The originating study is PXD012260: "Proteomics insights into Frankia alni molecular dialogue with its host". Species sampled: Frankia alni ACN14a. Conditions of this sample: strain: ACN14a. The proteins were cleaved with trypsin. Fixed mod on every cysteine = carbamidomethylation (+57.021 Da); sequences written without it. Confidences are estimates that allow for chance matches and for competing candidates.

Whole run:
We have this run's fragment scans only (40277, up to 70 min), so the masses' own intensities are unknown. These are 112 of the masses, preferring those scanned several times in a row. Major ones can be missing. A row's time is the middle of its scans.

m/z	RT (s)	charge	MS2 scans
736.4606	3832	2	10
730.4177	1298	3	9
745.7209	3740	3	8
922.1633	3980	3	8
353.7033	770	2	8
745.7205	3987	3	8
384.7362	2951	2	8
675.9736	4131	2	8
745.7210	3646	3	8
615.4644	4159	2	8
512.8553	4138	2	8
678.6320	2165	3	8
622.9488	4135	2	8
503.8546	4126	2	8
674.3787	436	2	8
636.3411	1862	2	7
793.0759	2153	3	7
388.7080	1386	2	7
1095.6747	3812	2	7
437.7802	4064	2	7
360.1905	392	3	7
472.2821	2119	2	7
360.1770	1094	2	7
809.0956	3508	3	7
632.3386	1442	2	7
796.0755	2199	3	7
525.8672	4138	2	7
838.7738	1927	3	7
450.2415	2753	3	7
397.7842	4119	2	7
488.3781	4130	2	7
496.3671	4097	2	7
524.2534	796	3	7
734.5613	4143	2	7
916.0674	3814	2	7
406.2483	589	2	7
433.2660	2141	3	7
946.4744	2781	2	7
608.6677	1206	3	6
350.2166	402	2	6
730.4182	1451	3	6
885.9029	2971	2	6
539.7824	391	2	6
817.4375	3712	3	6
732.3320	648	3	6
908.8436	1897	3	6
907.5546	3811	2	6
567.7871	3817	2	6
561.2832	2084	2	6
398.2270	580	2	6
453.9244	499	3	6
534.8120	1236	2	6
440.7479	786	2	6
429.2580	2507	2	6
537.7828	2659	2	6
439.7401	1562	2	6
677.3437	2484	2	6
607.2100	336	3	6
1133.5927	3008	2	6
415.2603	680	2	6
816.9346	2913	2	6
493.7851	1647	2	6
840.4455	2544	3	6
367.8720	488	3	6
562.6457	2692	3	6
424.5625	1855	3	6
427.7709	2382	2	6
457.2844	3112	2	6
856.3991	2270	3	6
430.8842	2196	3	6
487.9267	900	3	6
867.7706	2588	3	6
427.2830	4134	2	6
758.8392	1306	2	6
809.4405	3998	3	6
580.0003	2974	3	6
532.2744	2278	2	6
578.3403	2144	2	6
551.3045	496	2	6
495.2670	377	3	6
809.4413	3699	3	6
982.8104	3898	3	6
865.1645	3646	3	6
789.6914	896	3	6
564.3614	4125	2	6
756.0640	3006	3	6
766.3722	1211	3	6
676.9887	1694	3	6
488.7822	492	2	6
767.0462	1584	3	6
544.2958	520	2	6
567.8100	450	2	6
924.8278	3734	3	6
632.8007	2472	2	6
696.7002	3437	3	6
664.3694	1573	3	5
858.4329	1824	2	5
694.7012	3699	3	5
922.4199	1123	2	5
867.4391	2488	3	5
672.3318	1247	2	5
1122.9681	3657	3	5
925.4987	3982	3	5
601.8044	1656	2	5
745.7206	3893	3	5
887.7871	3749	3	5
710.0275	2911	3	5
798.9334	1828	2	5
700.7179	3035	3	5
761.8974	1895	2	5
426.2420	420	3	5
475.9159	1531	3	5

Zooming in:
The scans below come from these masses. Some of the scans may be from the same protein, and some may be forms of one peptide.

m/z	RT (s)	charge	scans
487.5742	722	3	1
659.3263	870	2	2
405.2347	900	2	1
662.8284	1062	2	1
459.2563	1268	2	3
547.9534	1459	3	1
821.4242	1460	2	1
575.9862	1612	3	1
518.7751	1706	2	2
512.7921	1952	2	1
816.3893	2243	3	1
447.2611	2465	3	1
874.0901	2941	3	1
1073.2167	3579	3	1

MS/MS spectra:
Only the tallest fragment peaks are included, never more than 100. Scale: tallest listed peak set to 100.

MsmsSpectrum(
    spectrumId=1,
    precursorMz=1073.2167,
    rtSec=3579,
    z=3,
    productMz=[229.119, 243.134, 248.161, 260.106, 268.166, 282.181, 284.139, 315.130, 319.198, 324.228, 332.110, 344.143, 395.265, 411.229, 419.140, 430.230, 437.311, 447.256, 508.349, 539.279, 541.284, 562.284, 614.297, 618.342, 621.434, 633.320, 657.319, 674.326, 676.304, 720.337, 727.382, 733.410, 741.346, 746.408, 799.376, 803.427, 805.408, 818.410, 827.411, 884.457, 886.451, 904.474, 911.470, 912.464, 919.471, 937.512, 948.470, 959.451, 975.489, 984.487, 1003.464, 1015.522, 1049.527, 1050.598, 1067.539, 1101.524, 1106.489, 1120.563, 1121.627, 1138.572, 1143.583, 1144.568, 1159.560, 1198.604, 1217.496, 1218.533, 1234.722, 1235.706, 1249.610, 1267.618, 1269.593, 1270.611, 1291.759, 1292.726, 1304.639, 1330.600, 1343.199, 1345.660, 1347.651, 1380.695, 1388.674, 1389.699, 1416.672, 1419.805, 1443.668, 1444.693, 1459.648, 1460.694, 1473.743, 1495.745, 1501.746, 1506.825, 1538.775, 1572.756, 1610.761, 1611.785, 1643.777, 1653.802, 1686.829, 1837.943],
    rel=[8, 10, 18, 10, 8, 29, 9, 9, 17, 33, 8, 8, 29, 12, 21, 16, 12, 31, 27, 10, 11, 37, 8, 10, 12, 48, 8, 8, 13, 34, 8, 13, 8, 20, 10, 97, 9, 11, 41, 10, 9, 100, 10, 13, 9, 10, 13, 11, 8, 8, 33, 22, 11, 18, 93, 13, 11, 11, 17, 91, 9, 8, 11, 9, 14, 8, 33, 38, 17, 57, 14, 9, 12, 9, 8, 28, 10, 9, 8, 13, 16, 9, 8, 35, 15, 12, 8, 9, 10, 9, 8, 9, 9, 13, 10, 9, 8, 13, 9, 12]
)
Sequence: ALPLILTFHDLGQSTDDLEAYTGLADQATK (prob. 99%)
From: Uncharacterized protein (FRAAL5775, Q0RDQ9)
Ions assigned: 248.16 is y2+; 319.20 is y3+; 447.26 is y4+; 562.28 is y5+; 633.32 is y6+; 746.41 is y7+; 803.43 is y8+; 904.47 is y9+; 1067.54 is y10+; 1138.57 is y11+; 1267.62 is y12+; 1380.70 is y13+; 1495.75 is y14+; 1610.76 is y15+; 282.18 is b3+; 395.27 is b4+; 508.35 is b5+; 621.43 is b6+; 1121.63 is b10+; 1234.72 is b11+; 1419.81 is b13+; 1506.83 is b14+; 1837.94 is b17+; 919.47 is b17++; 430.23 is y4-NH3+; 1049.53 is y10-H2O+; 1120.56 is y11-H2O+; 1249.61 is y12-H2O+; 229.12 is internal-DL; 243.13 is internal-LE; 315.13 is internal-ADQ; 324.23 is internal-LPL; 332.11 is internal-TDD; 344.14 is internal-DDL; 419.14 is internal-STDD; 437.31 is internal-LPLI

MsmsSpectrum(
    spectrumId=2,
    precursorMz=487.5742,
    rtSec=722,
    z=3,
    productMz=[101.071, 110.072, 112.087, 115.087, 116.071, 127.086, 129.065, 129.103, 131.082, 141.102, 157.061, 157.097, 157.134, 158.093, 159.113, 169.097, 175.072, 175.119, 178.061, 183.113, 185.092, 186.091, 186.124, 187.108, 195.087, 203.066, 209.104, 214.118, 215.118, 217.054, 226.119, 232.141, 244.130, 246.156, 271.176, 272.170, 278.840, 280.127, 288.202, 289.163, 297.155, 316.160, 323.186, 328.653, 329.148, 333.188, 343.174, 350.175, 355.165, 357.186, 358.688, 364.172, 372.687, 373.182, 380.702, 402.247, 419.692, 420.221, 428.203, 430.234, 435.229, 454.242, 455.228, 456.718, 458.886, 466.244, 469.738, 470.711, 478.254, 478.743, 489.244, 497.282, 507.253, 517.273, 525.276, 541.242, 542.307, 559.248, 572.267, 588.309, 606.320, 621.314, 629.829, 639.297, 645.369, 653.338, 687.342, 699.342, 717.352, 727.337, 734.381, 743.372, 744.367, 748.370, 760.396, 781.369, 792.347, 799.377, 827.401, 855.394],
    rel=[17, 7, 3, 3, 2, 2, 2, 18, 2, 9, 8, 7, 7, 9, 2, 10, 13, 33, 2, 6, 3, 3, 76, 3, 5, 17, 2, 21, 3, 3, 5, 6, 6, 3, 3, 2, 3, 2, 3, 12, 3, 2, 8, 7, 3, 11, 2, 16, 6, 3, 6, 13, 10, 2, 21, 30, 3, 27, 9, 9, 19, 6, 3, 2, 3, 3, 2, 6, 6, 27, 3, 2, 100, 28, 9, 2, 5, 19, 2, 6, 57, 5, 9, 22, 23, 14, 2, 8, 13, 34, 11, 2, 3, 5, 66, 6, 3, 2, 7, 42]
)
Sequence: SDAREPAQVSSTGR (prob. 99%)
From: Cobalamin biosynthesis protein COBIJ (cobI, Q0RNA7)
Ions assigned: 175.12 is y1+; 232.14 is y2+; 333.19 is y3+; 420.22 is y4+; 507.25 is y5+; 606.32 is y6+; 734.38 is y7+; 629.83 is y12++; 687.34 is y13++; 203.07 is b2+; 559.25 is b5+; 280.13 is b5++; 328.65 is b6++; 727.34 is b7+; 364.17 is b7++; 855.39 is b8+; 428.20 is b8++; 158.09 is y1-NH3+; 316.16 is y3-NH3+; 489.24 is y5-H2O+; 588.31 is y6-H2O+; 717.35 is y7-NH3+; 358.69 is y7-H2O++; 621.31 is y12-NH3++; 541.24 is b5-H2O+; 355.17 is b7-H2O++; 419.69 is b8-NH3++; 175.07 is a2+; 699.34 is a7+; 827.40 is a8+; 141.10 is internal-PA-CO; 159.11 is internal-VS-CO; 169.10 is internal-PA; 187.11 is internal-VS; 297.16 is internal-PAQ; 343.17 is internal-DAR; 357.19 is internal-ARE; 454.24 is internal-AREP; 101.07 is immonium Q; 112.09 is immonium R-NH3
Apparently also in the isolation window: NVDKDLGGR [z=2] - 214.12 is b2+; 289.16 is y3+; 329.15 is b3+; 402.25 is y4+; 517.27 is y5+; 572.27 is b5+; 645.37 is y6+; 760.40 is y7+

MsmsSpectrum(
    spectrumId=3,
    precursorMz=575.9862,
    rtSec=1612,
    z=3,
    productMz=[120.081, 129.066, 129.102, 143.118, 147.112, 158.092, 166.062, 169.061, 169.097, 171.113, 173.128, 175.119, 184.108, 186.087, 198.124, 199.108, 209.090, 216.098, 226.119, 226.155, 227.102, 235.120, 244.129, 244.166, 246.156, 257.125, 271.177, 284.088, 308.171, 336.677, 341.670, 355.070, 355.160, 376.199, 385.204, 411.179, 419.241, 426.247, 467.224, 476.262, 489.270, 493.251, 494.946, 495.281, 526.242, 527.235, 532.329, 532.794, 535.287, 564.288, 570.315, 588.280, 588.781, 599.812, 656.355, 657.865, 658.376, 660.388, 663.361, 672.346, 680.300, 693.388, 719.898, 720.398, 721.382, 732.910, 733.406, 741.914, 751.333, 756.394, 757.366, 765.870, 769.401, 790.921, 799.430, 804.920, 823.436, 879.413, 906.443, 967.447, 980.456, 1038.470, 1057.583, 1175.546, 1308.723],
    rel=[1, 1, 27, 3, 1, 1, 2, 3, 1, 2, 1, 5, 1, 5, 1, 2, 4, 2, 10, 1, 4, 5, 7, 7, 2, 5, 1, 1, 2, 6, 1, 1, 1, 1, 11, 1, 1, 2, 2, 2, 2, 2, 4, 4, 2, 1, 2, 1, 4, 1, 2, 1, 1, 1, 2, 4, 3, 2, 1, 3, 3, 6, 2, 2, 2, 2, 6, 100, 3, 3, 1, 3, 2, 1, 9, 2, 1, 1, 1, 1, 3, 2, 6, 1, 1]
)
Sequence: KDPATRPTAQQLMLR (prob. 99%)
From: Serine/threonine protein kinase (FRAAL1583, Q0RQD7)
Ions assigned: 175.12 is y1+; 419.24 is y3+; 532.33 is y4+; 660.39 is y5+; 1057.58 is y9+; 657.87 is y11++; 693.39 is y12++; 741.91 is y13++; 494.95 is y13+++; 799.43 is y14++; 244.13 is b2+; 158.09 is y1-NH3+; 271.18 is y2-NH3+; 732.91 is y13-H2O++; 733.41 is y13-NH3++; 790.92 is y14-NH3++; 226.12 is b2-H2O+; 227.10 is b2-NH3+; 570.32 is parent-NH3+++; 169.10 is internal-PA; 171.11 is internal-PT-CO; 199.11 is internal-PT; 257.13 is internal-QQ; 426.25 is internal-PATR; 495.28 is y13+++ M+1

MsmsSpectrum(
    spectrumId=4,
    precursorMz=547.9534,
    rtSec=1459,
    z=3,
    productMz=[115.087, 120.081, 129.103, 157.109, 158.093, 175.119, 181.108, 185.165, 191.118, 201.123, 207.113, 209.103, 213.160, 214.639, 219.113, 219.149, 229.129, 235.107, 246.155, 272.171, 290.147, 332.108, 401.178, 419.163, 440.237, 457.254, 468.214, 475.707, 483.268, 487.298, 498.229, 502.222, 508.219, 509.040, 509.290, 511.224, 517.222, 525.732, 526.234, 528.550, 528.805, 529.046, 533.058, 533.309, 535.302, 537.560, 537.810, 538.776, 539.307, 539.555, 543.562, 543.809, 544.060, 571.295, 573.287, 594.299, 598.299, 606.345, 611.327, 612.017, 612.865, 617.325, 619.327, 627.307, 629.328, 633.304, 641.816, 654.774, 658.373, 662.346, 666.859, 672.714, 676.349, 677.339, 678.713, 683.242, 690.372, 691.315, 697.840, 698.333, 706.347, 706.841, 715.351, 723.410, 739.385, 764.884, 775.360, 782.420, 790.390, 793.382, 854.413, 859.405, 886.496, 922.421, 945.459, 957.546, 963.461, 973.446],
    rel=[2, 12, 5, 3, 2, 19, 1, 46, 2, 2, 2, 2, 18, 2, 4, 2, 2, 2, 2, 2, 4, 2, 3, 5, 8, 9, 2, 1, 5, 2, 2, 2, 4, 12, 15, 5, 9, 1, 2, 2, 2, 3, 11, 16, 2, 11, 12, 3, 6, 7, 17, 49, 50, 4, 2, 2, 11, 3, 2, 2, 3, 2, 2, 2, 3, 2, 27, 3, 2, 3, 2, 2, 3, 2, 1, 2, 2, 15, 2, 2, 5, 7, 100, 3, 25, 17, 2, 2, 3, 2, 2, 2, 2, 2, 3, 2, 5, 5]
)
Sequence: IVFSGQRDPANPNAR (prob. 99%)
From: Serine/threonine protein kinase (FRAAL1583, Q0RQD7)
Ions assigned: 175.12 is y1+; 246.16 is y2+; 457.25 is y4+; 229.13 is y4++; 571.30 is y5+; 739.39 is y7+; 854.41 is y8+; 598.30 is y11++; 641.82 is y12++; 715.35 is y13++; 764.88 is y14++; 213.16 is b2+; 157.11 is y1-H2O+; 158.09 is y1-NH3+; 633.30 is y12-NH3++; 706.35 is y13-H2O++; 706.84 is y13-NH3++; 185.17 is a2+; 207.11 is internal-FS-CO; 235.11 is internal-FS; 120.08 is immonium F

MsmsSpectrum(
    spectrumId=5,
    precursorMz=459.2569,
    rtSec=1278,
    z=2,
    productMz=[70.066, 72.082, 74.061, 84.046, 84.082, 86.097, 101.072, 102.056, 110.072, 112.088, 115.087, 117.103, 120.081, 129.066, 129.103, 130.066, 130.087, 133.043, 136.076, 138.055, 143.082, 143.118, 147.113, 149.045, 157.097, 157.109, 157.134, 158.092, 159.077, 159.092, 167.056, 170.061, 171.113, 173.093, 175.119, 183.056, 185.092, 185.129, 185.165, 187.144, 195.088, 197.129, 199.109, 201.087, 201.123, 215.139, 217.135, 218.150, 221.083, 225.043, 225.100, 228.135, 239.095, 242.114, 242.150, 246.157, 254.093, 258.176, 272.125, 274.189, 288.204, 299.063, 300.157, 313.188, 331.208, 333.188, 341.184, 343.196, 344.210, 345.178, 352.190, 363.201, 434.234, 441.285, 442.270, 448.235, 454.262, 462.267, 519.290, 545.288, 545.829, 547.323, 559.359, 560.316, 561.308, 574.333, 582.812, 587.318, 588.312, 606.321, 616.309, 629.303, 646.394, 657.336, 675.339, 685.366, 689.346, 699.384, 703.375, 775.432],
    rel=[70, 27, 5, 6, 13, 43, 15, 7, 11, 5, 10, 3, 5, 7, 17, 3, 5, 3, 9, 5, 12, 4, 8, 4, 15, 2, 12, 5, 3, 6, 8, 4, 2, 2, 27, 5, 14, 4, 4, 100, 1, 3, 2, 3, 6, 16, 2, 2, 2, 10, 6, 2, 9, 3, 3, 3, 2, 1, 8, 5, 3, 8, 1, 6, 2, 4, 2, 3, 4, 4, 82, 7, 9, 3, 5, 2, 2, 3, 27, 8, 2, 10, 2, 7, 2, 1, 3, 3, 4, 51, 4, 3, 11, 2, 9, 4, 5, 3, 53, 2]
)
Sequence: TLPSGVSTR (prob. 99%)
From: Uncharacterized protein (FRAAL5775, Q0RDQ9)
Ions assigned: 175.12 is y1+; 363.20 is y3+; 462.27 is y4+; 519.29 is y5+; 606.32 is y6+; 703.38 is y7+; 352.19 is y7++; 215.14 is b2+; 157.11 is y1-H2O+; 158.09 is y1-NH3+; 588.31 is y6-H2O+; 685.37 is y7-H2O+; 197.13 is b2-H2O+; 74.06 is a1+; 187.14 is a2+; 129.10 is internal-GV-CO; 157.10 is internal-GV; 185.09 is internal-PS; 242.11 is internal-PSG; 341.18 is internal-PSGV; 345.18 is internal-GVST; 70.07 is immonium P; 72.08 is immonium V; 86.10 is immonium L/I; 112.09 is immonium R-NH3
Apparently also in the isolation window: AAEVLTASR [z=2] - 143.08 is b2+; 272.13 is b3+; 333.19 is y3+; 434.23 is y4+; 547.32 is y5+; 646.39 is y6+; 775.43 is y7+

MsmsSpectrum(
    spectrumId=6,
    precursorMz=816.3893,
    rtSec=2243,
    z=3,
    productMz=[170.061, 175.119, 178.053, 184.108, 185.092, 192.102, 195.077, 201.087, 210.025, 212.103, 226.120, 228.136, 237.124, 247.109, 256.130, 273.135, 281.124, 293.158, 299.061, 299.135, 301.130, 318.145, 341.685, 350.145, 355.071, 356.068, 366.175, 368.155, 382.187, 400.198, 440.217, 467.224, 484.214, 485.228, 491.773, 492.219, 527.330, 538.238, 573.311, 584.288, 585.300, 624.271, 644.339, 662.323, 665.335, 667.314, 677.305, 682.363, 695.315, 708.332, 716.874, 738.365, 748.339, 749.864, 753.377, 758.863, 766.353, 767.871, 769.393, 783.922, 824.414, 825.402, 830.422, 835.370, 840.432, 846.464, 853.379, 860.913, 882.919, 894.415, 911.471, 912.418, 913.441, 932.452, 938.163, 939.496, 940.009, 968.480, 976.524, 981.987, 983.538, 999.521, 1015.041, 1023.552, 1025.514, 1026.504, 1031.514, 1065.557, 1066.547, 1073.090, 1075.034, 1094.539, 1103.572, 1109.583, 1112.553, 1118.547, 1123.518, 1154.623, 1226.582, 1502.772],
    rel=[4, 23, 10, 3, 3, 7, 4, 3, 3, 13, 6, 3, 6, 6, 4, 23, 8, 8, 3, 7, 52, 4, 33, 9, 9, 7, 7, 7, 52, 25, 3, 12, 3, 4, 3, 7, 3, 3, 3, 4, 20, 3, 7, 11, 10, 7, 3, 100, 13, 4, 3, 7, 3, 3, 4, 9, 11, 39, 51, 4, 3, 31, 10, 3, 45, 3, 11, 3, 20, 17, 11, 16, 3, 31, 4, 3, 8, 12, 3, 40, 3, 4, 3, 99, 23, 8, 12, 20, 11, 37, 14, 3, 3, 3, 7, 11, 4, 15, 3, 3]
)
Sequence: VGAEAGGPSWPGGPGGSGGAASPPGGAGAR isolated at M+1 (prob. 99%)
From: Serine/threonine protein kinase (FRAAL1583, Q0RQD7)
Ions assigned: 175.12 is y1+; 293.16 is y7++; 682.36 is y8+; 341.69 is y8++; 769.39 is y9+; 840.43 is y10+; 911.47 is y11+; 968.48 is y12+; 1025.51 is y13+; 1112.55 is y14+; 1226.58 is y16+; 662.32 is y17++; 767.87 is y20++; 860.91 is y21++; 228.14 is b3+; 912.42 is b10+; 1123.52 is b13+; 665.34 is y8-NH3+; 1094.54 is y14-H2O+; 758.86 is y20-H2O++; 467.22 is b6-H2O+; 708.33 is b9-H2O+; 894.42 is b10-H2O+; 212.10 is internal-GGP; 256.13 is internal-ASP; 299.14 is internal-GGPS; 366.18 is internal-PGGPG

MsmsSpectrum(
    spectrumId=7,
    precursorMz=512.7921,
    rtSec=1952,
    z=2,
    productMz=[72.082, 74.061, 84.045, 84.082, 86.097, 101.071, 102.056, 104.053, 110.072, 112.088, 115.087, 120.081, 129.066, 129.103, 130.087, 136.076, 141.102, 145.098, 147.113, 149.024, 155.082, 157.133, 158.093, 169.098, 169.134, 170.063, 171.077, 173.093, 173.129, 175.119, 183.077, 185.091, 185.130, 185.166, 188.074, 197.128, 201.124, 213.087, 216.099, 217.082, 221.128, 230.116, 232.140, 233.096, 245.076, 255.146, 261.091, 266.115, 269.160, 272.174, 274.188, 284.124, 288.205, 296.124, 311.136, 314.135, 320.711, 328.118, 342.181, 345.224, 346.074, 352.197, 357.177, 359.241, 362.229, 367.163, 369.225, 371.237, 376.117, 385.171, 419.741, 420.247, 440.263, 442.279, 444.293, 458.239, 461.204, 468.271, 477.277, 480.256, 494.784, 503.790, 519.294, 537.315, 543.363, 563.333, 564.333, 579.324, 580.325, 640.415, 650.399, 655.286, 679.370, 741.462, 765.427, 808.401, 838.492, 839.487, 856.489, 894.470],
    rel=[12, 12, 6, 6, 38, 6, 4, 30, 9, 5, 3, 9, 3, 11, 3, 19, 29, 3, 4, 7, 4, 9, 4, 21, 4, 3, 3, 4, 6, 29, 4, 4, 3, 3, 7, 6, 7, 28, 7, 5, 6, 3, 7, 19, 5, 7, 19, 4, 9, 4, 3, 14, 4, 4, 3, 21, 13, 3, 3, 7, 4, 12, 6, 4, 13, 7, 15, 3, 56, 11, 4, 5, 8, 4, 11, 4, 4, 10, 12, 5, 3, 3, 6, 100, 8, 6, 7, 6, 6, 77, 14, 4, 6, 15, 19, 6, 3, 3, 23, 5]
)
Sequence: APDTPVVIGR (prob. 99%)
From: Cobalamin biosynthesis protein COBIJ (cobI, Q0RNA7)
Ions assigned: 175.12 is y1+; 232.14 is y2+; 345.22 is y3+; 444.29 is y4+; 543.36 is y5+; 640.42 is y6+; 320.71 is y6++; 741.46 is y7+; 371.24 is y7++; 856.49 is y8+; 477.28 is y9++; 169.10 is b2+; 284.12 is b3+; 385.17 is b4+; 158.09 is y1-NH3+; 362.23 is y7-H2O++; 419.74 is y8-H2O++; 468.27 is y9-H2O++; 266.12 is b3-H2O+; 367.16 is b4-H2O+; 141.10 is a2+; 357.18 is a4+; 503.79 is parent-H2O++; 296.12 is internal-PDT-H2O; 314.14 is internal-PDT; 72.08 is immonium V; 74.06 is immonium T; 86.10 is immonium L/I; 112.09 is immonium R-NH3

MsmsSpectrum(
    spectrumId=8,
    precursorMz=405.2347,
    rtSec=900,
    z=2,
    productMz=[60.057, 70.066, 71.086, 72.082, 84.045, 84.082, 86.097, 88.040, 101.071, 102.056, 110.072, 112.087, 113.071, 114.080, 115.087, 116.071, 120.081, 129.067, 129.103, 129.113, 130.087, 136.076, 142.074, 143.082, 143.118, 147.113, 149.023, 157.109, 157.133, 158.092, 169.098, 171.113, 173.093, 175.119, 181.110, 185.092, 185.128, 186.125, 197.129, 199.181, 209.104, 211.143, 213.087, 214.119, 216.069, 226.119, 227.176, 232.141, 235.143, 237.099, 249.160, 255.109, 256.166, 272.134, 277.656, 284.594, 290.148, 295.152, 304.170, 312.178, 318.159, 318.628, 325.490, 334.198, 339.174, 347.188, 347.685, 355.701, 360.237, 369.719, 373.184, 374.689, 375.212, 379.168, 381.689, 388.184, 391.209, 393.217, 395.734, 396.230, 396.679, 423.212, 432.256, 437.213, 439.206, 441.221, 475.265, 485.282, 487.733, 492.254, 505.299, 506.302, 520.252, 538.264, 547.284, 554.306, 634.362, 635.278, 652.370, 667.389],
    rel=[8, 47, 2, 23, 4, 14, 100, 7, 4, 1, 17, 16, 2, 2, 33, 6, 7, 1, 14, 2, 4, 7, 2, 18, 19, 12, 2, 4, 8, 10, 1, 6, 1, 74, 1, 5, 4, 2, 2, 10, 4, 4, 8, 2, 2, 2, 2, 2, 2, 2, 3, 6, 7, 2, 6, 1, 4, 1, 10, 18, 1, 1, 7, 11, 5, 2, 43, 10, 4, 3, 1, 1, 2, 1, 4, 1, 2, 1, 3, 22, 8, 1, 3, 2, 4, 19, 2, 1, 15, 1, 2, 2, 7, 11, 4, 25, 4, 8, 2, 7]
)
Sequence: AALLEHR (prob. 99%)
From: Cobalamin biosynthesis protein COBIJ (cobI, Q0RNA7)
Ions assigned: 175.12 is y1+; 312.18 is y2+; 441.22 is y3+; 554.31 is y4+; 277.66 is y4++; 667.39 is y5+; 334.20 is y5++; 369.72 is y6++; 143.08 is b2+; 256.17 is b3+; 157.11 is y1-H2O+; 158.09 is y1-NH3+; 295.15 is y2-NH3+; 423.21 is y3-H2O+; 115.09 is a2+; 396.23 is parent-H2O++; 157.13 is internal-AL-CO; 185.13 is internal-AL; 199.18 is internal-LL-CO; 227.18 is internal-LL; 84.05 is immonium E-H2O; 86.10 is immonium L/I; 102.06 is immonium E; 110.07 is immonium H; 112.09 is immonium R-NH3; 129.11 is immonium R

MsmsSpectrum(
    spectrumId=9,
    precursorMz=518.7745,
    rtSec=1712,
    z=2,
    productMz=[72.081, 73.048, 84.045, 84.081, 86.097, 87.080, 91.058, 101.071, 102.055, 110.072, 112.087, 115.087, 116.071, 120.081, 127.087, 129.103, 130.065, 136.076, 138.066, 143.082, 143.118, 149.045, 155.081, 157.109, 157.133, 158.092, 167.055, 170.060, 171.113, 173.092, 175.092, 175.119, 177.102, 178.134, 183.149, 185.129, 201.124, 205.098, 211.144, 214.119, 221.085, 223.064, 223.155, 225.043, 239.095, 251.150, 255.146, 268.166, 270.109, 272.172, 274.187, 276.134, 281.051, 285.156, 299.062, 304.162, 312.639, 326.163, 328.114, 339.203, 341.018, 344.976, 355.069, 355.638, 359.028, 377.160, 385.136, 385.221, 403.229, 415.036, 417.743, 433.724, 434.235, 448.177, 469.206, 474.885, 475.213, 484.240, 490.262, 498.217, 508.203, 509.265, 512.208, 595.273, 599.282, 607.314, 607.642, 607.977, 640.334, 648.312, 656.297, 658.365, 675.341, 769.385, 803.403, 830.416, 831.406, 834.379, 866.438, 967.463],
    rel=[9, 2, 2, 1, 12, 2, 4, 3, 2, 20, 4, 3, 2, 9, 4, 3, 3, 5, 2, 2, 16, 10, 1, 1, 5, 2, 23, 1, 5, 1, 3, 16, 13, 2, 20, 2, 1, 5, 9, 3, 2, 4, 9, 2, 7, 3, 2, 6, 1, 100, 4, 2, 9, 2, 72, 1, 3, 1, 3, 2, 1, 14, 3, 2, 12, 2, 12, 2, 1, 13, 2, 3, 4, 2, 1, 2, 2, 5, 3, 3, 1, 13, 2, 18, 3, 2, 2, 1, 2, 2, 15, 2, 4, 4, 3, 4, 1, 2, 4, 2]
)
Sequence: AVPLGPDDPR (prob. 99%)
From: Serine/threonine protein kinase (FRAAL1583, Q0RQD7)
Ions assigned: 175.12 is y1+; 272.17 is y2+; 599.28 is y5+; 656.30 is y6+; 769.39 is y7+; 866.44 is y8+; 433.72 is y8++; 171.11 is b2+; 268.17 is b3+; 157.11 is y1-H2O+; 158.09 is y1-NH3+; 255.15 is y2-NH3+; 143.12 is a2+; 270.11 is internal-GPD; 328.11 is internal-PDD; 385.14 is internal-GPDD; 595.27 is internal-PLGPDD; 72.08 is immonium V; 86.10 is immonium L/I; 112.09 is immonium R-NH3

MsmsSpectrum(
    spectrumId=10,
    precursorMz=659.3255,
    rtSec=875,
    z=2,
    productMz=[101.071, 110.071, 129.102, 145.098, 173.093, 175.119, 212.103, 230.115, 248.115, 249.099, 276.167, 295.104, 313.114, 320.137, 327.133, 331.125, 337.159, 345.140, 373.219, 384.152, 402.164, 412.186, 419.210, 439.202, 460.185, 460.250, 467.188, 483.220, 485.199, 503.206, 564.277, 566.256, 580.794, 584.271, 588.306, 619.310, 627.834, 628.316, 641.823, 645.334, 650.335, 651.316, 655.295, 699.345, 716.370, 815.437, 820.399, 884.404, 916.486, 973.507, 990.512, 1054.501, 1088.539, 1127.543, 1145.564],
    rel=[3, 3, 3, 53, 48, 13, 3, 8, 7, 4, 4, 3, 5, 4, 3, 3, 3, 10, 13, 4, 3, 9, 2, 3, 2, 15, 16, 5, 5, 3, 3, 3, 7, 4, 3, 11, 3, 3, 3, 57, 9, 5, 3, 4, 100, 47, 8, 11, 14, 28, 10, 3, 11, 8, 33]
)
Sequence: TAGDGTVAGQSPTR (prob. 99%)
From: Serine/threonine protein kinase (FRAAL1583, Q0RQD7)
Ions assigned: 175.12 is y1+; 276.17 is y2+; 373.22 is y3+; 460.25 is y4+; 588.31 is y5+; 645.33 is y6+; 716.37 is y7+; 815.44 is y8+; 916.49 is y9+; 973.51 is y10+; 1088.54 is y11+; 1145.56 is y12+; 173.09 is b2+; 230.12 is b3+; 345.14 is b4+; 402.16 is b5+; 503.21 is b6+; 628.32 is y6-NH3+; 699.35 is y7-NH3+; 1127.54 is y12-H2O+; 564.28 is y12-H2O++; 212.10 is b3-H2O+; 327.13 is b4-H2O+; 384.15 is b5-H2O+; 485.20 is b6-H2O+; 584.27 is b7-H2O+; 145.10 is a2+; 331.13 is internal-GDGT; 101.07 is immonium Q

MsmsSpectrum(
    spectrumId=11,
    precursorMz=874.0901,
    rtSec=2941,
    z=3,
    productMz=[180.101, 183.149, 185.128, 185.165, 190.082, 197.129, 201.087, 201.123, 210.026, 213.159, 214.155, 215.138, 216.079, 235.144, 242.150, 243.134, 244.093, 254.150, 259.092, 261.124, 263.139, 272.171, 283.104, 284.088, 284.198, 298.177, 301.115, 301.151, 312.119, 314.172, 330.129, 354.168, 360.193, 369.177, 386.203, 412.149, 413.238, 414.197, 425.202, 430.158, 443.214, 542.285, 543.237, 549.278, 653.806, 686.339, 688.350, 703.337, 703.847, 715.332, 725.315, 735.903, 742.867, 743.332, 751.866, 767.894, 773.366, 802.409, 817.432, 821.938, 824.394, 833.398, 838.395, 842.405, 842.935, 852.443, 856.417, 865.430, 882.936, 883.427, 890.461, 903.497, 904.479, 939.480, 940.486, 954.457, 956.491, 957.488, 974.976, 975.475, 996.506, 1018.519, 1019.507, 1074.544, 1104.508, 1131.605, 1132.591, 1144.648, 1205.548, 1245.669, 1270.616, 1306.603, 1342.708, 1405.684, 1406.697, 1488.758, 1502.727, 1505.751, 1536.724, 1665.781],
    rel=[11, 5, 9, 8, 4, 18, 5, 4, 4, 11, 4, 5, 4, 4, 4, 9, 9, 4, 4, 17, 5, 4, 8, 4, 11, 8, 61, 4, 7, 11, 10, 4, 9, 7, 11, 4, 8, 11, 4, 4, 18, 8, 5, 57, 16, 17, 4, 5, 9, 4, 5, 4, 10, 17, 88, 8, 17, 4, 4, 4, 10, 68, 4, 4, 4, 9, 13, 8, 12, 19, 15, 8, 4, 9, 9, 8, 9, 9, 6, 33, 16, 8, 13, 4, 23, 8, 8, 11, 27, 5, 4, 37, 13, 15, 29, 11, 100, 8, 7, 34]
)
Sequence: GDQIEEALVYPVTTETTSHPGGYR (prob. 99%)
From: Cobalamin biosynthesis protein COBIJ (cobI, Q0RNA7)
Ions assigned: 549.28 is y5+; 686.34 is y6+; 773.37 is y7+; 975.48 is y9+; 1104.51 is y10+; 1205.55 is y11+; 1306.60 is y12+; 653.81 is y12++; 1405.68 is y13+; 703.34 is y13++; 1502.73 is y14+; 751.87 is y14++; 1665.78 is y15+; 833.40 is y15++; 882.94 is y16++; 939.48 is y17++; 974.98 is y18++; 301.12 is b3+; 414.20 is b4+; 543.24 is b5+; 743.33 is b7+; 856.42 is b8+; 742.87 is y14-H2O++; 824.39 is y15-H2O++; 283.10 is b3-H2O+; 284.09 is b3-NH3+; 725.32 is b7-H2O+; 838.40 is b8-H2O+; 386.20 is a4+; 185.13 is internal-AL; 185.17 is internal-LV-CO; 197.13 is internal-PV; 201.09 is internal-EA; 201.12 is internal-VT; 213.16 is internal-LV; 214.16 is internal-QI-CO; 215.14 is internal-IE-CO; 235.14 is internal-VY-CO; 242.15 is internal-QI; 243.13 is internal-IE; 244.09 is internal-DQ; 259.09 is internal-EE; 261.12 is internal-YP; 263.14 is internal-VY; 284.20 is internal-ALV; 298.18 is internal-PVT; 312.12 is internal-EEA-H2O; 314.17 is internal-EAL; 330.13 is internal-EEA; 360.19 is internal-VYP; 413.24 is internal-EALV; 443.21 is internal-IEEA

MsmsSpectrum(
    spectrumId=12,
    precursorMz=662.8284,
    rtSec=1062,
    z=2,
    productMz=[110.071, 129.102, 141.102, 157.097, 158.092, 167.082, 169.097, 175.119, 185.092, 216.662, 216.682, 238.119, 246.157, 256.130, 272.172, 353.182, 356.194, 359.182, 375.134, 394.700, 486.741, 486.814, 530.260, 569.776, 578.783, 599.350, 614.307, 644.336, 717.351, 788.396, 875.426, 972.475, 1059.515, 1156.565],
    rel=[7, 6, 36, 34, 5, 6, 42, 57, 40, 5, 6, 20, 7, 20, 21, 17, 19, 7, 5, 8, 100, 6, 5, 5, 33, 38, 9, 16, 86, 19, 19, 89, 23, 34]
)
Sequence: PAPSPSAPAGTTDR (prob. 99%)
From: Cobalamin biosynthesis protein COBIJ (cobI, Q0RNA7)
Ions assigned: 175.12 is y1+; 717.35 is y7+; 359.18 is y7++; 788.40 is y8+; 394.70 is y8++; 875.43 is y9+; 972.48 is y10+; 486.74 is y10++; 1059.52 is y11+; 530.26 is y11++; 1156.57 is y12+; 578.78 is y12++; 614.31 is y13++; 169.10 is b2+; 353.18 is b4+; 158.09 is y1-NH3+; 569.78 is y12-H2O++; 141.10 is a2+; 157.10 is internal-PS-CO; 167.08 is internal-PS-H2O; 185.09 is internal-PS; 238.12 is internal-APS-H2O; 256.13 is internal-APS

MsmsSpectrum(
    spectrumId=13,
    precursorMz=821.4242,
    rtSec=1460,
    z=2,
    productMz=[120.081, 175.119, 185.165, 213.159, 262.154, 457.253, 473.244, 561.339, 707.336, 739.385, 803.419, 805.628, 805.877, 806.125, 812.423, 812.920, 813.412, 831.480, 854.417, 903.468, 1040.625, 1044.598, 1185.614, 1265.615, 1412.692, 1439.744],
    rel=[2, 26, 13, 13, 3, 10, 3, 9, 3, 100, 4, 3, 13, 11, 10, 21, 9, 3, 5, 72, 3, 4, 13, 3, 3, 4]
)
The same neutral mass as scan 4, in a different charge state and at about the same time. The peaks in common include scan 4's b2+, y1+, y4+, y7+ and y8+.
Sequence: IVFSGQRDPANPNAR (prob. 90%)
From: Serine/threonine protein kinase (FRAAL1583, Q0RQD7)
Ions assigned: 175.12 is y1+; 457.25 is y4+; 739.39 is y7+; 854.42 is y8+; 213.16 is b2+; 903.47 is b8+; 1185.61 is b11+; 185.17 is a2+; 812.42 is parent-H2O++; 812.92 is parent-NH3++; 120.08 is immonium F

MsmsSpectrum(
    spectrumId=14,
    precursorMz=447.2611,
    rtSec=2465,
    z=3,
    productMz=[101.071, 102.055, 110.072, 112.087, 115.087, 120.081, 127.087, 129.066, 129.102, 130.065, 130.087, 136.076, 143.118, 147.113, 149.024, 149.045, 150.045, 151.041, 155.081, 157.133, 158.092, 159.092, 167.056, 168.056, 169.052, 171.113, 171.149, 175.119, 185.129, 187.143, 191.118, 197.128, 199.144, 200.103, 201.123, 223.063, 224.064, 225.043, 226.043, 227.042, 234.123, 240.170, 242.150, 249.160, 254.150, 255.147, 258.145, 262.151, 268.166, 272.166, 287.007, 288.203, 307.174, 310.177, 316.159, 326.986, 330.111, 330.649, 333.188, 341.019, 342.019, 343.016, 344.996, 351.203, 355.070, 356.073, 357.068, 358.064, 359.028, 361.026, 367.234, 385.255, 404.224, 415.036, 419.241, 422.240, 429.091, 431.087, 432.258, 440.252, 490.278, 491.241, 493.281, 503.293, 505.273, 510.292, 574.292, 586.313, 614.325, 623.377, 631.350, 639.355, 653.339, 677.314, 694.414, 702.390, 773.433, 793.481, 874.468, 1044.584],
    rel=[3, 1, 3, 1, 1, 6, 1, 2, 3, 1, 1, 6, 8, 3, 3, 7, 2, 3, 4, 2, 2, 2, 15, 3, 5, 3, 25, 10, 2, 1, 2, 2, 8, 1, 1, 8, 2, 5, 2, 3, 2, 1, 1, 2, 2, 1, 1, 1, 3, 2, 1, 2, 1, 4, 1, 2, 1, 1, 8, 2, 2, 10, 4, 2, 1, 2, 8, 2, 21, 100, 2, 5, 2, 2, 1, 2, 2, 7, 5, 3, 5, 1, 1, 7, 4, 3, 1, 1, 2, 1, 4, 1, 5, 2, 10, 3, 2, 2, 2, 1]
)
Sequence: VVPGLTAAQAVASR (prob. 99%)
From: Cobalamin biosynthesis protein COBIJ (cobI, Q0RNA7)
Ions assigned: 175.12 is y1+; 262.15 is y2+; 333.19 is y3+; 432.26 is y4+; 503.29 is y5+; 631.35 is y6+; 702.39 is y7+; 773.43 is y8+; 874.47 is y9+; 1044.58 is y11+; 199.14 is b2+; 158.09 is y1-NH3+; 316.16 is y3-NH3+; 614.33 is y6-NH3+; 307.17 is y6-H2O++; 171.15 is a2+; 101.07 is immonium Q; 112.09 is immonium R-NH3
Apparently also in the isolation window: VVAISLYK [z=2] - 147.11 is y1+; 310.18 is y2+; 510.29 is y4+; 623.38 is y5+; 694.41 is y6+; 793.48 is y7+

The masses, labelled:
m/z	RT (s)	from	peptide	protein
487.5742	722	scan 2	SDAREPAQVSSTGR	cobI
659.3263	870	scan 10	TAGDGTVAGQSPTR	Serine/threonine protein kinase (Q0RQD7)
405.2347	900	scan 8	AALLEHR	cobI
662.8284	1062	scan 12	PAPSPSAPAGTTDR	cobI
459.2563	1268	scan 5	TLPSGVSTR	Uncharacterized protein (Q0RDQ9)
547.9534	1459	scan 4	IVFSGQRDPANPNAR	Serine/threonine protein kinase (Q0RQD7)
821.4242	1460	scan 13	IVFSGQRDPANPNAR	Serine/threonine protein kinase (Q0RQD7)
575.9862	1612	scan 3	KDPATRPTAQQLMLR	Serine/threonine protein kinase (Q0RQD7)
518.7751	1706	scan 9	AVPLGPDDPR	Serine/threonine protein kinase (Q0RQD7)
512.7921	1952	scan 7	APDTPVVIGR	cobI
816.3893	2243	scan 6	VGAEAGGPSWPGGPGGSGGAASPPGGAGAR isolated at M+1	Serine/threonine protein kinase (Q0RQD7)
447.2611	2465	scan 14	VVPGLTAAQAVASR	cobI
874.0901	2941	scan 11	GDQIEEALVYPVTTETTSHPGGYR	cobI
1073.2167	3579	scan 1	ALPLILTFHDLGQSTDDLEAYTGLADQATK	Uncharacterized protein (Q0RDQ9)

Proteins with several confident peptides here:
- Scans 1 and 5: 2 peptides of Uncharacterized protein (FRAAL5775, Q0RDQ9). These scans cover residues 60-68 and 92-121 of its 415 residues.
- Scans 2, 7, 8, 11, 12 and 14: 6 peptides of Cobalamin biosynthesis protein COBIJ (cobI, Q0RNA7). These scans cover residues 2-15, 65-88, 274-287, 417-430 and 487-503 of its 559 residues.
- Scans 3, 4, 6, 9, 10 and 13: 5 peptides of Serine/threonine protein kinase (FRAAL1583, Q0RQD7). These scans cover residues 5-14, 253-267, 365-408 and 724-738 of its 770 residues.